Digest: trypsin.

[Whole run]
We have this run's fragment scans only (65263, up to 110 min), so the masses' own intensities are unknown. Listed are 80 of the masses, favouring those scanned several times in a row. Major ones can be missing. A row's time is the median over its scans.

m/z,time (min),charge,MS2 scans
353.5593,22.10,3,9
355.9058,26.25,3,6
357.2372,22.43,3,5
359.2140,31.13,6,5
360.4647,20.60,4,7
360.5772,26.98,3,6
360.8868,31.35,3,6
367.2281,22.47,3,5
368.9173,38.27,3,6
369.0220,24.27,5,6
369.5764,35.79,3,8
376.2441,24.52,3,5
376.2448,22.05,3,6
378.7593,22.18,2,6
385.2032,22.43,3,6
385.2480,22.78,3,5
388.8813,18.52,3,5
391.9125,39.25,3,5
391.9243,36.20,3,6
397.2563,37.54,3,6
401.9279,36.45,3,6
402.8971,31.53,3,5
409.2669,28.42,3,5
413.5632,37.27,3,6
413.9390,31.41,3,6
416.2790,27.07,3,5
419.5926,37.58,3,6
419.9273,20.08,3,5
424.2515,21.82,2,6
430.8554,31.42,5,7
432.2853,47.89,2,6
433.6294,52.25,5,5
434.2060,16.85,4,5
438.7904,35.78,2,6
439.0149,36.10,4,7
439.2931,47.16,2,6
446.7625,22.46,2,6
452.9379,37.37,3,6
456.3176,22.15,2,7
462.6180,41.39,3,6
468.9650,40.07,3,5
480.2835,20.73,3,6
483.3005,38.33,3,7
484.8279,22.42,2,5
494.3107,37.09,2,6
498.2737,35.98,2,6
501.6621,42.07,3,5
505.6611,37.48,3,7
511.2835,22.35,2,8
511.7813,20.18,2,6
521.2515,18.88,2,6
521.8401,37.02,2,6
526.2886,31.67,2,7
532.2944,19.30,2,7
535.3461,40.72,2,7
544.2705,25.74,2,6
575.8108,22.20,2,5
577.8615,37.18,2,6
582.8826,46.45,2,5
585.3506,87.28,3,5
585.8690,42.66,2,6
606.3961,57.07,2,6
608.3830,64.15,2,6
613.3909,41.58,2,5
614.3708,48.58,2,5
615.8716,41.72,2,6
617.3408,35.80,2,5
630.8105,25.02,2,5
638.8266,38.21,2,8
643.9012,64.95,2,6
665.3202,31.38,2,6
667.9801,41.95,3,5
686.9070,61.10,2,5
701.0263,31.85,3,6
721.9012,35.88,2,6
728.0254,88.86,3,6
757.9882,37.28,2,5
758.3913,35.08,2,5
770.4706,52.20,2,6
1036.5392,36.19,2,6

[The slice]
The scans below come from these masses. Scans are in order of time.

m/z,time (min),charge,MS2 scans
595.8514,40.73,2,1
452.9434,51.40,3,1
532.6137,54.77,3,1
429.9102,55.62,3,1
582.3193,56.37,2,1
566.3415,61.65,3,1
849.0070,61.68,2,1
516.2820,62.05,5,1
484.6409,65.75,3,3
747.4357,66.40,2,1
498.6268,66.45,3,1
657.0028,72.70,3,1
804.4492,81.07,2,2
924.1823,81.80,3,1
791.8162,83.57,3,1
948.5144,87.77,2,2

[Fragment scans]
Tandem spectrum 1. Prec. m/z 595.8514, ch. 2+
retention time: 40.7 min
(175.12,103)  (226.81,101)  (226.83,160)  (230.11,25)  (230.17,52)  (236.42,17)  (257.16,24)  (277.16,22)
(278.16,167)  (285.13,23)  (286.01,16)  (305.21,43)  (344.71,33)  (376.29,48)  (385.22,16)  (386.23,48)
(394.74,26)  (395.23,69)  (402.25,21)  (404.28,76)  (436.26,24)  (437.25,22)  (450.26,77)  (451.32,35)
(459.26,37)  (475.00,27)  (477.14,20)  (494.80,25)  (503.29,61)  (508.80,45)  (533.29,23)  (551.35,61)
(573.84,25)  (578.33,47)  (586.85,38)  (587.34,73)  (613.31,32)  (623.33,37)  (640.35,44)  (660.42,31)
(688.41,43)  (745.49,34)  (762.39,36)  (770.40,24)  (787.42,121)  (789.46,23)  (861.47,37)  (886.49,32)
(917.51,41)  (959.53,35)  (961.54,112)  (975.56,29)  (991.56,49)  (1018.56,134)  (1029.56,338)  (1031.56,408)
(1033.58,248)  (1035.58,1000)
Labelled peaks: 175.12 -> y(1)+ | 402.25 -> y(3)+ | 503.29 -> y(4)+ | 640.35 -> y(5)+ | 787.42 -> y(6)+ | 404.28 -> b(1)+ | 551.35 -> b(2)+ | 688.41 -> b(3)+ | 789.46 -> b(4)+ | 395.23 -> b(4)++ | 917.51 -> b(5)+ | 459.26 -> b(5)++ | 508.80 -> b(6)++ | 257.16 -> y(2)-NH3+ | 385.22 -> y(3)-NH3+ | 623.33 -> y(5)-NH3+ | 770.40 -> y(6)-NH3+ | 386.23 -> b(4)-H2O++ | 450.26 -> b(5)-H2O++ | 376.29 -> a(1)+ | 660.42 -> a(3)+ | 586.85 -> p-H2O++ | 587.34 -> p-NH3++ | 305.21 -> tag ion
Suggested sequence: [TMTpro]-VFHTQVR
P(correct): 0.99

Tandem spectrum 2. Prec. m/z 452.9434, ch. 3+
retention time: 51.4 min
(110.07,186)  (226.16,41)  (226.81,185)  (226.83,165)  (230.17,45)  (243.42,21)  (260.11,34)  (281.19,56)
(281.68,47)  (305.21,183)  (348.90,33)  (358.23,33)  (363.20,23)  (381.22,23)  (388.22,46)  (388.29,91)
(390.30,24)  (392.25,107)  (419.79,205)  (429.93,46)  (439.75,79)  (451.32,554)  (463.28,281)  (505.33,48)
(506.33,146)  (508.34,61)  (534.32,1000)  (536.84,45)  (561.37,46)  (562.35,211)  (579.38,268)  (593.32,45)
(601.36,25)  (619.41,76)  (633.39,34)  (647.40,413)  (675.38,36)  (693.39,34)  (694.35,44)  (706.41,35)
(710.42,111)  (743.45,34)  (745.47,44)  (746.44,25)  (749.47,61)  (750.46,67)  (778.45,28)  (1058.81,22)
Labelled peaks: 451.32 -> y(1)+ | 226.16 -> y(1)++ | 579.38 -> y(2)+ | 710.42 -> y(3)+ | 392.25 -> b(1)+ | 463.28 -> b(2)+ | 534.32 -> b(3)+ | 647.40 -> b(4)+ | 778.45 -> b(5)+ | 561.37 -> y(2)-H2O+ | 562.35 -> y(2)-NH3+ | 281.68 -> y(2)-NH3++ | 693.39 -> y(3)-NH3+ | 506.33 -> a(3)+ | 619.41 -> a(4)+ | 260.11 -> int MQ | 305.21 -> tag ion
Suggested sequence: [TMTpro]-SAAIMQK[TMTpro]
P(correct): 0.99

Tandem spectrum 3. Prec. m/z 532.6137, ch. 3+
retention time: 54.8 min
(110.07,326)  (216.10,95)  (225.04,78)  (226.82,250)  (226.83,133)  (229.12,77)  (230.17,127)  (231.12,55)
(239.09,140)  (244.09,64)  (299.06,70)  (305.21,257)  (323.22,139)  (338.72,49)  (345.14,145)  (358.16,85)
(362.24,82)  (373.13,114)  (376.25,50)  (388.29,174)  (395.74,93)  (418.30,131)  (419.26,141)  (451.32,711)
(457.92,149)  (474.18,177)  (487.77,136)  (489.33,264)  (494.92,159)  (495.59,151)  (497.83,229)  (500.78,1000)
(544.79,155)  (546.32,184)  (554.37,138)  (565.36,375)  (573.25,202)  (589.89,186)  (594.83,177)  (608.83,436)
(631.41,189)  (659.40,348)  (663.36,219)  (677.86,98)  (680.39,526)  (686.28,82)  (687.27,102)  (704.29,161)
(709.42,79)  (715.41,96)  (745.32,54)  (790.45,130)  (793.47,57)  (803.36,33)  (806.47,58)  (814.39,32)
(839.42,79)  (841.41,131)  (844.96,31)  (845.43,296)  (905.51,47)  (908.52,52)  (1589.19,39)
Labelled peaks: 451.32 -> y(1)+ | 565.36 -> y(2)+ | 680.39 -> y(3)+ | 793.47 -> y(4)+ | 216.10 -> b(2)+ | 345.14 -> b(3)+ | 474.18 -> b(4)+ | 573.25 -> b(5)+ | 704.29 -> b(6)+ | 803.36 -> b(7)+ | 663.36 -> y(3)-NH3+ | 686.28 -> b(6)-H2O+ | 687.27 -> b(6)-NH3+ | 358.16 -> int EEV | 373.13 -> int NEE | 305.21 -> tag ion
Suggested sequence: TNEEVMVIDNK[TMTpro]
P(correct): 0.99

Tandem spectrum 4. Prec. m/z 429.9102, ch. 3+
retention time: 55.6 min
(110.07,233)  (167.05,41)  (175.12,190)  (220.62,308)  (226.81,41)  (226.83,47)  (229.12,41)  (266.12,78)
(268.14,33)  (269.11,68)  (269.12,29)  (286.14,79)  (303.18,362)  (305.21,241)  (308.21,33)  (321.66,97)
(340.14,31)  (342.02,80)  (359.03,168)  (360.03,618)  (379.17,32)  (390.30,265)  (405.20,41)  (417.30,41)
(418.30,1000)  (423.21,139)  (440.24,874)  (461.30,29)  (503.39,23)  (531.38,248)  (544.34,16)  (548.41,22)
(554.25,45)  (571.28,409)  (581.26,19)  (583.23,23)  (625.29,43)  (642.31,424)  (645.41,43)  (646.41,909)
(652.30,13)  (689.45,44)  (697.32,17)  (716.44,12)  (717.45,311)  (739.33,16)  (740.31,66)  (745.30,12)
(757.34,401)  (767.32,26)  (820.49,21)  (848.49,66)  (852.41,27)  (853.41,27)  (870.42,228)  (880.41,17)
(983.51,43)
Labelled peaks: 175.12 -> y(1)+ | 303.18 -> y(2)+ | 440.24 -> y(3)+ | 220.62 -> y(3)++ | 571.28 -> y(4)+ | 286.14 -> y(4)++ | 642.31 -> y(5)+ | 321.66 -> y(5)++ | 757.34 -> y(6)+ | 379.17 -> y(6)++ | 870.42 -> y(7)+ | 418.30 -> b(1)+ | 531.38 -> b(2)+ | 646.41 -> b(3)+ | 717.45 -> b(4)+ | 848.49 -> b(5)+ | 423.21 -> y(3)-NH3+ | 554.25 -> y(4)-NH3+ | 625.29 -> y(5)-NH3+ | 739.33 -> y(6)-H2O+ | 740.31 -> y(6)-NH3+ | 852.41 -> y(7)-H2O+ | 853.41 -> y(7)-NH3+ | 390.30 -> a(1)+ | 503.39 -> a(2)+ | 689.45 -> a(4)+ | 820.49 -> a(5)+ | 229.12 -> int LD | 266.12 -> int HQ | 269.11 -> int MH | 340.14 -> int AMH | 110.07 -> Imm-H | 305.21 -> tag ion
Suggested sequence: [TMTpro]-LLDAMHQR
P(correct): 0.99

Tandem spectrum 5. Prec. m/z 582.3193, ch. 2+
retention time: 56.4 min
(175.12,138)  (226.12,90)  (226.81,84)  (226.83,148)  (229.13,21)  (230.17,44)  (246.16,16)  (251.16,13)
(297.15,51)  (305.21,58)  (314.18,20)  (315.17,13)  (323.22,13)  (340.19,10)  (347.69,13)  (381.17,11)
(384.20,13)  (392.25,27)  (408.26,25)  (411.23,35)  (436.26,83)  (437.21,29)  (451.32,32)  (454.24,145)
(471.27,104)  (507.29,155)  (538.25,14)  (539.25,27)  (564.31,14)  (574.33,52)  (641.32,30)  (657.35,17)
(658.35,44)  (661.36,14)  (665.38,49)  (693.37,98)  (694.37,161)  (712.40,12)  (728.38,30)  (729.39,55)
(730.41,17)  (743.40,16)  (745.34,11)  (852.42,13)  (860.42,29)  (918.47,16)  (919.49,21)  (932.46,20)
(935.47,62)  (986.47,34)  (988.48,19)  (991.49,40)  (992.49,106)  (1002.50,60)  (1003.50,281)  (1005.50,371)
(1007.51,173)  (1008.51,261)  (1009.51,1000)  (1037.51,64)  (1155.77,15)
Labelled peaks: 175.12 -> y(1)+ | 246.16 -> y(2)+ | 471.27 -> y(4)+ | 657.35 -> y(5)+ | 728.38 -> y(6)+ | 436.26 -> b(1)+ | 507.29 -> b(2)+ | 693.37 -> b(3)+ | 229.13 -> y(2)-NH3+ | 454.24 -> y(4)-NH3+ | 408.26 -> a(1)+ | 665.38 -> a(3)+ | 305.21 -> tag ion
Suggested sequence: [TMTpro]-MAWPQAR
P(correct): 0.99

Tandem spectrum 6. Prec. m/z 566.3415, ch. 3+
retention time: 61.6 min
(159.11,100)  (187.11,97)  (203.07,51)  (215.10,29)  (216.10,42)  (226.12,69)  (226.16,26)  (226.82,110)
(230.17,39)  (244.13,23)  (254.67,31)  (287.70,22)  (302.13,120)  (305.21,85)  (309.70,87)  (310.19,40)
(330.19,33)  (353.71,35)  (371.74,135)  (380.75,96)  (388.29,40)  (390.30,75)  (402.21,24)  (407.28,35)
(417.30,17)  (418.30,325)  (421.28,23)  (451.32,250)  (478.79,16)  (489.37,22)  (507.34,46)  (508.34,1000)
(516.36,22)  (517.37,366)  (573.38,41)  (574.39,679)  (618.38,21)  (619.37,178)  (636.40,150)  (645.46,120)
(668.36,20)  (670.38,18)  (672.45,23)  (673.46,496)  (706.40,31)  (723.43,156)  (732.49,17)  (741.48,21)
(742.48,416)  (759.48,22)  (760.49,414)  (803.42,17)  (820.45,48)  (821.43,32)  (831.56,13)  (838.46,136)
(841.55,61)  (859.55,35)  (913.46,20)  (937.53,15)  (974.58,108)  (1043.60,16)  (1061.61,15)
Labelled peaks: 451.32 -> y(1)+ | 226.16 -> y(1)++ | 508.34 -> y(2)+ | 254.67 -> y(2)++ | 636.40 -> y(3)+ | 723.43 -> y(4)+ | 838.46 -> y(5)+ | 937.53 -> y(6)+ | 418.30 -> b(1)+ | 517.37 -> b(2)+ | 574.39 -> b(3)+ | 673.46 -> b(4)+ | 760.49 -> b(5)+ | 859.55 -> b(6)+ | 974.58 -> b(7)+ | 1061.61 -> b(8)+ | 619.37 -> y(3)-NH3+ | 310.19 -> y(3)-NH3++ | 706.40 -> y(4)-NH3+ | 353.71 -> y(4)-NH3++ | 820.45 -> y(5)-H2O+ | 821.43 -> y(5)-NH3+ | 742.48 -> b(5)-H2O+ | 841.55 -> b(6)-H2O+ | 1043.60 -> b(8)-H2O+ | 390.30 -> a(1)+ | 489.37 -> a(2)+ | 645.46 -> a(4)+ | 732.49 -> a(5)+ | 831.56 -> a(6)+ | 159.11 -> int VS-CO | 187.11 -> int VS | 203.07 -> int DS | 215.10 -> int VD | 216.10 -> int SQ | 226.12 -> int GVS-H2O | 244.13 -> int GVS | 302.13 -> int SVD | 305.21 -> tag ion
Suggested sequence: [TMTpro]-LVGVSVDSQGK[TMTpro]
P(correct): 0.99

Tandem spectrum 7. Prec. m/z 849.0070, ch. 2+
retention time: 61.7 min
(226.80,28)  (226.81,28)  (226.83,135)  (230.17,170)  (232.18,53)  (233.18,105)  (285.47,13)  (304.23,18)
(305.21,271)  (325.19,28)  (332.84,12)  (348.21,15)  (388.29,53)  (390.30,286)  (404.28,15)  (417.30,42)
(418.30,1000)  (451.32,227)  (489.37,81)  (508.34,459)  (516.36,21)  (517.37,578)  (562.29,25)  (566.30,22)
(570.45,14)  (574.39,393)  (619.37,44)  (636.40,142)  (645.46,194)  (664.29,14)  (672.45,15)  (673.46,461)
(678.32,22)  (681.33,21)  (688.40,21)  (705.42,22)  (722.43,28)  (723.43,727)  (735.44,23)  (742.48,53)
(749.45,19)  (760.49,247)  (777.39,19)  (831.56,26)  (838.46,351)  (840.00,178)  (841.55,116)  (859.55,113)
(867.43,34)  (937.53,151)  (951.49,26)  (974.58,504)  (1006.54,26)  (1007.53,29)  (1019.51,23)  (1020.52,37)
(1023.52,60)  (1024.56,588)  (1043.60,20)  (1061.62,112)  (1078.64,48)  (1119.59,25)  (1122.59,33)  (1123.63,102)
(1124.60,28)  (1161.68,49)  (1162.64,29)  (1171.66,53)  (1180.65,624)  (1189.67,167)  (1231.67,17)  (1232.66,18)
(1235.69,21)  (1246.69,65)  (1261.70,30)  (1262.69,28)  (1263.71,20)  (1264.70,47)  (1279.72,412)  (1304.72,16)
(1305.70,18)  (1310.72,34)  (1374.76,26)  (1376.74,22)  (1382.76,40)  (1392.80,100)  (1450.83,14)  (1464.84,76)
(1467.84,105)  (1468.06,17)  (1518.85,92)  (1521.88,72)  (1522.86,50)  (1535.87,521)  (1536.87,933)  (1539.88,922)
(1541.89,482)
The same neutral mass as scan 6, at another charge and at about the same time. Shared peaks include that scan's b(7)+, b(8)+, y(1)+, y(2)+, y(3)+, y(4)+, y(5)+ and y(6)+.
Labelled peaks: 451.32 -> y(1)+ | 508.34 -> y(2)+ | 636.40 -> y(3)+ | 723.43 -> y(4)+ | 838.46 -> y(5)+ | 937.53 -> y(6)+ | 1024.56 -> y(7)+ | 1123.63 -> y(8)+ | 1180.65 -> y(9)+ | 1279.72 -> y(10)+ | 418.30 -> b(1)+ | 517.37 -> b(2)+ | 574.39 -> b(3)+ | 673.46 -> b(4)+ | 760.49 -> b(5)+ | 859.55 -> b(6)+ | 974.58 -> b(7)+ | 1061.62 -> b(8)+ | 1189.67 -> b(9)+ | 1246.69 -> b(10)+ | 619.37 -> y(3)-NH3+ | 705.42 -> y(4)-H2O+ | 1006.54 -> y(7)-H2O+ | 1007.53 -> y(7)-NH3+ | 1162.64 -> y(9)-H2O+ | 1261.70 -> y(10)-H2O+ | 1262.69 -> y(10)-NH3+ | 742.48 -> b(5)-H2O+ | 841.55 -> b(6)-H2O+ | 1043.60 -> b(8)-H2O+ | 1171.66 -> b(9)-H2O+ | 390.30 -> a(1)+ | 489.37 -> a(2)+ | 645.46 -> a(4)+ | 831.56 -> a(6)+ | 1161.68 -> a(9)+ | 840.00 -> p-H2O++ | 305.21 -> tag ion
Suggested sequence: [TMTpro]-LVGVSVDSQGK[TMTpro]
P(correct): 0.99

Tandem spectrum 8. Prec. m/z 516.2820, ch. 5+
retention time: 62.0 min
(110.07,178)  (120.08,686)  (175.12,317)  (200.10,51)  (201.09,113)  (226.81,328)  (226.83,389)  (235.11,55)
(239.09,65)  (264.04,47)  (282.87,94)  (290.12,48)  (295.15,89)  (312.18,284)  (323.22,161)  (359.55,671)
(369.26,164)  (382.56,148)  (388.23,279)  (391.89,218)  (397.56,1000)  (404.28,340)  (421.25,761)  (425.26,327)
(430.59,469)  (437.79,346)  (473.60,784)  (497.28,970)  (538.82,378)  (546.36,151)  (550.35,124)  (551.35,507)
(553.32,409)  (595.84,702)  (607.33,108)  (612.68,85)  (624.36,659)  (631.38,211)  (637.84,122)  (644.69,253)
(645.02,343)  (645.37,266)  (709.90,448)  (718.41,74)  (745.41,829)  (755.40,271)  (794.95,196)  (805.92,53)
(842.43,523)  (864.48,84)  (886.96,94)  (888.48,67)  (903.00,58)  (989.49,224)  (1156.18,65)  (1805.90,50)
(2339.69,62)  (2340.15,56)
Labelled peaks: 175.12 -> y(1)+ | 312.18 -> y(2)+ | 425.26 -> y(3)+ | 553.32 -> y(4)+ | 624.36 -> y(5)+ | 755.40 -> y(6)+ | 842.43 -> y(7)+ | 989.49 -> y(8)+ | 369.26 -> b(1)++ | 437.79 -> b(2)++ | 538.82 -> b(4)++ | 359.55 -> b(4)+++ | 595.84 -> b(5)++ | 397.56 -> b(5)+++ | 645.37 -> b(6)++ | 430.59 -> b(6)+++ | 709.90 -> b(7)++ | 473.60 -> b(7)+++ | 745.41 -> b(8)++ | 497.28 -> b(8)+++ | 794.95 -> b(9)++ | 295.15 -> y(2)-NH3+ | 607.33 -> y(5)-NH3+ | 903.00 -> b(11)-H2O++ | 200.10 -> int AQ | 201.09 -> int EA | 235.11 -> int FS | 290.12 -> int SMA | 110.07 -> Imm-H | 120.08 -> Imm-F
Suggested sequence: [TMTpro]-K[TMTpro]HSDNVEAVFSMAQIHR
P(correct): 0.99

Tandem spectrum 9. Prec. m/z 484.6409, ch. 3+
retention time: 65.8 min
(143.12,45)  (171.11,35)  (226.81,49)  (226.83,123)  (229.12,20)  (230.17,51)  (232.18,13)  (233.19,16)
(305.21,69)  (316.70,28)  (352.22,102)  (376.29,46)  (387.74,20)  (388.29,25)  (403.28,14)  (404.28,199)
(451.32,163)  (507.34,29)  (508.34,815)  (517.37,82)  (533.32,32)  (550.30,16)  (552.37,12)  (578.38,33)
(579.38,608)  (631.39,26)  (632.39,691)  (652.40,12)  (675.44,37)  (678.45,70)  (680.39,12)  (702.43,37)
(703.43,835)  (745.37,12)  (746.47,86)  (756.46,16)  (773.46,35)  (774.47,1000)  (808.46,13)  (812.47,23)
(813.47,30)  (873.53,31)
Labelled peaks: 451.32 -> y(1)+ | 508.34 -> y(2)+ | 579.38 -> y(3)+ | 678.45 -> y(4)+ | 404.28 -> b(1)+ | 517.37 -> b(2)+ | 632.39 -> b(3)+ | 703.43 -> b(4)+ | 774.47 -> b(5)+ | 873.53 -> b(6)+ | 756.46 -> b(5)-H2O+ | 376.29 -> a(1)+ | 675.44 -> a(4)+ | 746.47 -> a(5)+ | 143.12 -> int AV-CO | 171.11 -> int AV | 229.12 -> int LD | 305.21 -> tag ion
Suggested sequence: [TMTpro]-VLDAAVAGK[TMTpro]
P(correct): 0.99

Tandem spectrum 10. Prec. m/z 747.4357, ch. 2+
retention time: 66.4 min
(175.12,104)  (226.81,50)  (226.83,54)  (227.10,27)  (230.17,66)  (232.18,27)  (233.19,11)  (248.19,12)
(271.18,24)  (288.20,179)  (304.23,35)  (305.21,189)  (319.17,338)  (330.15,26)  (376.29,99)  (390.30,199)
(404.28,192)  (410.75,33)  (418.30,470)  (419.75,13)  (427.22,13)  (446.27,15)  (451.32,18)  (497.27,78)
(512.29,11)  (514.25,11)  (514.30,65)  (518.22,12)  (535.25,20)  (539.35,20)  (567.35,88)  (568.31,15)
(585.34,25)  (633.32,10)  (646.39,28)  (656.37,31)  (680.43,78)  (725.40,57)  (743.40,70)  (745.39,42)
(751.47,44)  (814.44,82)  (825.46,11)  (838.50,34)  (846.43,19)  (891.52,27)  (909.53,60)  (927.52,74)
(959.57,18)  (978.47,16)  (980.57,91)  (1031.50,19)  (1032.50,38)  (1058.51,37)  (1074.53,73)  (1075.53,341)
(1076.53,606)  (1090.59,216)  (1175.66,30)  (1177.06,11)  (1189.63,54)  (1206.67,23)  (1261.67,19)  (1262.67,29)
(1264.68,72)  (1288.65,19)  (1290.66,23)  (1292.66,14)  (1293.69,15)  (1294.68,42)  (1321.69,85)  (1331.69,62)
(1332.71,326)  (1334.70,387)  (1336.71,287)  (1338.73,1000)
Labelled peaks: 175.12 -> y(1)+ | 288.20 -> y(2)+ | 514.30 -> y(4)+ | 585.34 -> y(5)+ | 656.37 -> y(6)+ | 743.40 -> y(7)+ | 814.44 -> y(8)+ | 927.52 -> y(9)+ | 1090.59 -> y(10)+ | 404.28 -> b(1)+ | 567.35 -> b(2)+ | 680.43 -> b(3)+ | 751.47 -> b(4)+ | 838.50 -> b(5)+ | 909.53 -> b(6)+ | 980.57 -> b(7)+ | 1206.67 -> b(9)+ | 271.18 -> y(2)-NH3+ | 497.27 -> y(4)-NH3+ | 568.31 -> y(5)-NH3+ | 725.40 -> y(7)-H2O+ | 891.52 -> b(6)-H2O+ | 376.29 -> a(1)+ | 539.35 -> a(2)+ | 305.21 -> tag ion
Suggested sequence: [TMTpro]-VYLASAAPEIR
P(correct): 0.99
Probable co-eluting peptide: [TMTpro]-LPMTPITDSGR, charge 2, m/z 746.41; its peaks: 319.17 -> y(3)+ | 535.25 -> y(5)+ | 646.39 -> b(3)+ | 745.39 -> y(7)+ | 846.43 -> y(8)+ | 1074.53 -> y(10)+

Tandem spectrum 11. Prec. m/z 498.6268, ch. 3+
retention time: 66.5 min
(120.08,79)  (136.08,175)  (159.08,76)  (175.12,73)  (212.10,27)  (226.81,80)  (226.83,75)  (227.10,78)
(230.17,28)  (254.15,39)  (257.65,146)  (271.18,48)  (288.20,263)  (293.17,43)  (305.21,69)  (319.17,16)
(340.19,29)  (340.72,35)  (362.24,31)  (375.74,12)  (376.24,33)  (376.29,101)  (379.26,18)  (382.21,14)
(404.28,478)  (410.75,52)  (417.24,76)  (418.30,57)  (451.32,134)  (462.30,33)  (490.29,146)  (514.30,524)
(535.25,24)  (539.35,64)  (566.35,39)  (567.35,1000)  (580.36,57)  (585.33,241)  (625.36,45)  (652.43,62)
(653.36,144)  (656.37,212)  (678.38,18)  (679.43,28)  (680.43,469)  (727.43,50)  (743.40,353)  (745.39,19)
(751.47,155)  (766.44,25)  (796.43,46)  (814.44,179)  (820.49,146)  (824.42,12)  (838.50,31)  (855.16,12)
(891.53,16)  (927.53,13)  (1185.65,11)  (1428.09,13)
The same neutral mass as scan 10, in a different charge state and at about the same time. Recurring here: that scan's y(1)+, y(2)+, y(4)+, y(5)+, y(6)+, y(7)+, y(8)+ and y(9)+.
Labelled peaks: 175.12 -> y(1)+ | 288.20 -> y(2)+ | 417.24 -> y(3)+ | 514.30 -> y(4)+ | 257.65 -> y(4)++ | 585.33 -> y(5)+ | 293.17 -> y(5)++ | 656.37 -> y(6)+ | 743.40 -> y(7)+ | 814.44 -> y(8)+ | 927.53 -> y(9)+ | 404.28 -> b(1)+ | 567.35 -> b(2)+ | 680.43 -> b(3)+ | 751.47 -> b(4)+ | 838.50 -> b(5)+ | 271.18 -> y(2)-NH3+ | 796.43 -> y(8)-H2O+ | 820.49 -> b(5)-H2O+ | 891.53 -> b(6)-H2O+ | 376.29 -> a(1)+ | 539.35 -> a(2)+ | 652.43 -> a(3)+ | 159.08 -> int AS | 227.10 -> int PE | 340.19 -> int PEI | 136.08 -> Imm-Y | 305.21 -> tag ion
Suggested sequence: [TMTpro]-VYLASAAPEIR
P(correct): 0.99

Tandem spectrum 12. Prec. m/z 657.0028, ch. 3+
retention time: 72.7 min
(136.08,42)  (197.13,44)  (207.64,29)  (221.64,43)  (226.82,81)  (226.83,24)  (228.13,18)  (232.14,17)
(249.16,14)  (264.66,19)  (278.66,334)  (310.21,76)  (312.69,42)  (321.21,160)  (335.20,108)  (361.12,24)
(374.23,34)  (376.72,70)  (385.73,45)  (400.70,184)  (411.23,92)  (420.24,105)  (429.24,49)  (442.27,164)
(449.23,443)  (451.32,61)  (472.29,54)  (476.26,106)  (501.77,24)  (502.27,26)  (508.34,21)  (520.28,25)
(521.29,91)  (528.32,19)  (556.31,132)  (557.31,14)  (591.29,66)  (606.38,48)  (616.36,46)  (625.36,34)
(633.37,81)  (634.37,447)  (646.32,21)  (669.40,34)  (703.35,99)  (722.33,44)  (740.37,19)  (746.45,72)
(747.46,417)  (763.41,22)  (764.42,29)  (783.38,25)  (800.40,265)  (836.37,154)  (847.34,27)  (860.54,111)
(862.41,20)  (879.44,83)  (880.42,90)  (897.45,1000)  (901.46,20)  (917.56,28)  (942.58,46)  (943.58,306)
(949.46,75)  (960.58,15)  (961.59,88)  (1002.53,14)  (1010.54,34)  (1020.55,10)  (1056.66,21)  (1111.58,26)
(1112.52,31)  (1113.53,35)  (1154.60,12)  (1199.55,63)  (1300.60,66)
Labelled peaks: 232.14 -> y(2)+ | 476.26 -> y(4)+ | 591.29 -> y(5)+ | 722.33 -> y(6)+ | 836.37 -> y(7)+ | 949.46 -> y(8)+ | 1112.52 -> y(9)+ | 1199.55 -> y(10)+ | 1300.60 -> y(11)+ | 442.27 -> b(1)+ | 221.64 -> b(1)++ | 556.31 -> b(2)+ | 278.66 -> b(2)++ | 669.40 -> b(3)+ | 335.20 -> b(3)++ | 385.73 -> b(4)++ | 429.24 -> b(5)++ | 1020.55 -> b(6)+ | 376.72 -> b(4)-H2O++ | 420.24 -> b(5)-H2O++ | 1002.53 -> b(6)-H2O+ | 501.77 -> b(6)-H2O++ | 528.32 -> a(2)+ | 361.12 -> int NMD | 136.08 -> Imm-Y | 502.27 -> b(6)-H2O++ 13C | 1113.53 -> y(9)+ 13C
Suggested sequence: [TMTpro]-HNITSYINMDMIGR
P(correct): 0.99
Probable co-eluting peptide: [TMTpro]-ESILLTIPPGSQAGQR, charge 3, m/z 657.71; its peaks: 521.29 -> b(2)+ | 634.37 -> b(3)+ | 646.32 -> y(6)+ | 703.35 -> y(7)+ | 747.46 -> b(4)+ | 800.40 -> y(8)+ | 860.54 -> b(5)+ | 897.45 -> y(9)+ | 961.59 -> b(6)+ | 1010.54 -> y(10)+ | 1111.58 -> y(11)+

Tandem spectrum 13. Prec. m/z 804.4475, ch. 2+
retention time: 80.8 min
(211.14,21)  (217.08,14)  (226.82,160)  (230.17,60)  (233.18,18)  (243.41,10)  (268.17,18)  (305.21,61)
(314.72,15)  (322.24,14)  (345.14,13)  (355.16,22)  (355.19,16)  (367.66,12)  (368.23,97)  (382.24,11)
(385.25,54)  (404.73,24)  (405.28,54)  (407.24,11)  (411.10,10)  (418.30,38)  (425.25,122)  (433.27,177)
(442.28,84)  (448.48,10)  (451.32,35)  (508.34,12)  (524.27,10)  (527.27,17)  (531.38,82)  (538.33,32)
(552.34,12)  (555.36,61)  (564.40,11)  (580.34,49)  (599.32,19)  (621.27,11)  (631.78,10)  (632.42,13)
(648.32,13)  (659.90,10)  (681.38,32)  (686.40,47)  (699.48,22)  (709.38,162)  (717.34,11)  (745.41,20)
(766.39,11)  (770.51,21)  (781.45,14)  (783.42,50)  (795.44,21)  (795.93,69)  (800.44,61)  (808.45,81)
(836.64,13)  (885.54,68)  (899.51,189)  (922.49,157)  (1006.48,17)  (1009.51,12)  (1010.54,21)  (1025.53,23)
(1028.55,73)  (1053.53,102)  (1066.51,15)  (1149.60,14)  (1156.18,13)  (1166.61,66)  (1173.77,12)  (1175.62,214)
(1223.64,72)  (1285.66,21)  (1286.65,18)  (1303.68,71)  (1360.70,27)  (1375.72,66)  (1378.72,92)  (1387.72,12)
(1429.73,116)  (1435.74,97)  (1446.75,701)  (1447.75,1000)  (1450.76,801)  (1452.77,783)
Labelled peaks: 385.25 -> y(3)+ | 442.28 -> y(4)+ | 555.36 -> y(5)+ | 686.40 -> y(6)+ | 800.44 -> y(7)+ | 899.51 -> y(8)+ | 1028.55 -> y(9)+ | 1175.62 -> y(10)+ | 433.27 -> b(1)+ | 580.34 -> b(2)+ | 709.38 -> b(3)+ | 808.45 -> b(4)+ | 922.49 -> b(5)+ | 1053.53 -> b(6)+ | 1166.61 -> b(7)+ | 1223.64 -> b(8)+ | 368.23 -> y(3)-NH3+ | 425.25 -> y(4)-NH3+ | 538.33 -> y(5)-NH3+ | 783.42 -> y(7)-NH3+ | 1010.54 -> y(9)-H2O+ | 1149.60 -> b(7)-NH3+ | 405.28 -> a(1)+ | 552.34 -> a(2)+ | 681.38 -> a(3)+ | 1025.53 -> a(6)+ | 795.44 -> p-H2O++ | 795.93 -> p-NH3++ | 268.17 -> int LGP | 305.21 -> tag ion
Suggested sequence: [TMTpro]-QFEVNMLGPLR
P(correct): 0.99

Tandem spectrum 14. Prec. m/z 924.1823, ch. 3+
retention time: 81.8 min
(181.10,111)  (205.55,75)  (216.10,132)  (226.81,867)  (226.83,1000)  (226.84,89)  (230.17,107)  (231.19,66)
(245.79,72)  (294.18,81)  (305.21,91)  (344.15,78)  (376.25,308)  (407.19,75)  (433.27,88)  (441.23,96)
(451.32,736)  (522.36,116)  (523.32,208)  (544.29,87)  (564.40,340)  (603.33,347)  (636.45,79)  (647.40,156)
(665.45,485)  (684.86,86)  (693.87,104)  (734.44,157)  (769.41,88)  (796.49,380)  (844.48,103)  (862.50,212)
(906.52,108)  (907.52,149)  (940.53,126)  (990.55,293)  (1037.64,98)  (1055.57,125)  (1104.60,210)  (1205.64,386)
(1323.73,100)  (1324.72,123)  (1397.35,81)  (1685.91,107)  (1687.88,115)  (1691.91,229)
Labelled peaks: 451.32 -> y(1)+ | 564.40 -> y(2)+ | 665.45 -> y(3)+ | 796.49 -> y(4)+ | 1037.64 -> y(6)+ | 433.27 -> b(1)+ | 734.44 -> b(4)+ | 862.50 -> b(5)+ | 990.55 -> b(6)+ | 1104.60 -> b(7)+ | 1205.64 -> b(8)+ | 907.52 -> y(5)-NH3+ | 844.48 -> b(5)-H2O+ | 216.10 -> int SQ | 441.23 -> int PTLE | 305.21 -> tag ion
Suggested sequence: [TMTpro]-QTLSQQNTPTLESLQMTLK[TMTpro] with an M+1 precursor
P(correct): 0.99

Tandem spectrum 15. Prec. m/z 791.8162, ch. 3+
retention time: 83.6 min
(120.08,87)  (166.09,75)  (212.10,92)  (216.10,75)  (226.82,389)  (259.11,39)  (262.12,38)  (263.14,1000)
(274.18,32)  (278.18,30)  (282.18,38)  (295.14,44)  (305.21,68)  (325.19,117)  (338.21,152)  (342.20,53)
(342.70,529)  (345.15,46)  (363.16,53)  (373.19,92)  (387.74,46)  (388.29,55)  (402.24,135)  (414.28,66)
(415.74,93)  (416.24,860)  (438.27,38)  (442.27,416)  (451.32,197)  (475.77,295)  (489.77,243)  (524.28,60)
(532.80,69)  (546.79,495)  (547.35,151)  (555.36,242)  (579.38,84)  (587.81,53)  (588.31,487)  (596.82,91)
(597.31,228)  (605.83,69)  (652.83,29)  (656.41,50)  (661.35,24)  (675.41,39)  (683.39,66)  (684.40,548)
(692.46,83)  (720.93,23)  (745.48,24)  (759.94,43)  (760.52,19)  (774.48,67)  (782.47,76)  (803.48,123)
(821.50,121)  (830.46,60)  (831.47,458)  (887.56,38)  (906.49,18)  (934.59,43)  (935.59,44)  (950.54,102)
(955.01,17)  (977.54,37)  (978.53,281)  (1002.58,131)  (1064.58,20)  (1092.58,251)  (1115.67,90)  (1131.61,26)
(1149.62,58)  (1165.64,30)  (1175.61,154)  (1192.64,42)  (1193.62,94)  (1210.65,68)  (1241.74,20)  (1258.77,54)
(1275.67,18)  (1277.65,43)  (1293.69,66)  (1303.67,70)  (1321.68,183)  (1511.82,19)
Labelled peaks: 451.32 -> y(1)+ | 579.38 -> y(2)+ | 692.46 -> y(3)+ | 821.50 -> y(4)+ | 934.59 -> y(5)+ | 1258.77 -> y(8)+ | 547.35 -> b(2)+ | 274.18 -> b(2)++ | 675.41 -> b(3)+ | 338.21 -> b(3)++ | 774.48 -> b(4)+ | 387.74 -> b(4)++ | 887.56 -> b(5)+ | 1002.58 -> b(6)+ | 1115.67 -> b(7)+ | 1241.74 -> y(8)-NH3+ | 305.21 -> tag ion | 935.59 -> y(5)+ 13C
Suggested sequence: NK[TMTpro]QVIDIPNLIELQK[TMTpro]
P(correct): 0.90

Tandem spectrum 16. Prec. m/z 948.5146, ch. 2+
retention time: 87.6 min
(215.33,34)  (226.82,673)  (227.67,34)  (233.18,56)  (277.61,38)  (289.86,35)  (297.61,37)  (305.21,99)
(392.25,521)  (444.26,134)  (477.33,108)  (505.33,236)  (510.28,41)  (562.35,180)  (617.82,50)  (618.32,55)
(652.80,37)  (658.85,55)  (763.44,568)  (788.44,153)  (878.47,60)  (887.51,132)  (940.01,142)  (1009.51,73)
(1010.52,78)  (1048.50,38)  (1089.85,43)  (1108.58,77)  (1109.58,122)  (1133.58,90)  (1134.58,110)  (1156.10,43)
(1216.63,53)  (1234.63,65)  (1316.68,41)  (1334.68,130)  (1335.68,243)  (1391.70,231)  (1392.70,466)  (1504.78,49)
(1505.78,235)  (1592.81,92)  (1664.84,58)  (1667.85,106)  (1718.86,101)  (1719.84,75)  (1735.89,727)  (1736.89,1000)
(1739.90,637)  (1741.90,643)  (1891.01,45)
Labelled peaks: 763.44 -> y(6)+ | 878.47 -> y(7)+ | 1009.51 -> y(8)+ | 1108.58 -> y(9)+ | 1334.68 -> y(11)+ | 1391.70 -> y(12)+ | 1504.78 -> y(13)+ | 392.25 -> b(1)+ | 505.33 -> b(2)+ | 562.35 -> b(3)+ | 788.44 -> b(5)+ | 887.51 -> b(6)+ | 1133.58 -> b(8)+ | 1234.63 -> b(9)+ | 1316.68 -> y(11)-H2O+ | 1216.63 -> b(9)-H2O+ | 477.33 -> a(2)+ | 940.01 -> p-NH3++ | 305.21 -> tag ion | 1010.52 -> y(8)+ 13C | 1134.58 -> b(8)+ 13C
Suggested sequence: [TMTpro]-SIGPEVMDTVFQIR
P(correct): 0.99

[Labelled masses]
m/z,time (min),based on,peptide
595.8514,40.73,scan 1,[TMTpro]-VFHTQVR
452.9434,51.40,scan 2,[TMTpro]-SAAIMQK[TMTpro]
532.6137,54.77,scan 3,TNEEVMVIDNK[TMTpro]
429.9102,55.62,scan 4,[TMTpro]-LLDAMHQR
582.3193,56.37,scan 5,[TMTpro]-MAWPQAR
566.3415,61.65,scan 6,[TMTpro]-LVGVSVDSQGK[TMTpro]
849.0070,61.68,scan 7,[TMTpro]-LVGVSVDSQGK[TMTpro]
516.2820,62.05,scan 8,[TMTpro]-K[TMTpro]HSDNVEAVFSMAQIHR
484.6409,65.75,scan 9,[TMTpro]-VLDAAVAGK[TMTpro]
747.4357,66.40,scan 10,[TMTpro]-VYLASAAPEIR
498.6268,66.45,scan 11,[TMTpro]-VYLASAAPEIR
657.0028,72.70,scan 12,[TMTpro]-HNITSYINMDMIGR
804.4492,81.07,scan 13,[TMTpro]-QFEVNMLGPLR
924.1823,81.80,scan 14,[TMTpro]-QTLSQQNTPTLESLQMTLK[TMTpro] with an M+1 precursor
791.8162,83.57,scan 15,NK[TMTpro]QVIDIPNLIELQK[TMTpro]
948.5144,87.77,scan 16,[TMTpro]-SIGPEVMDTVFQIR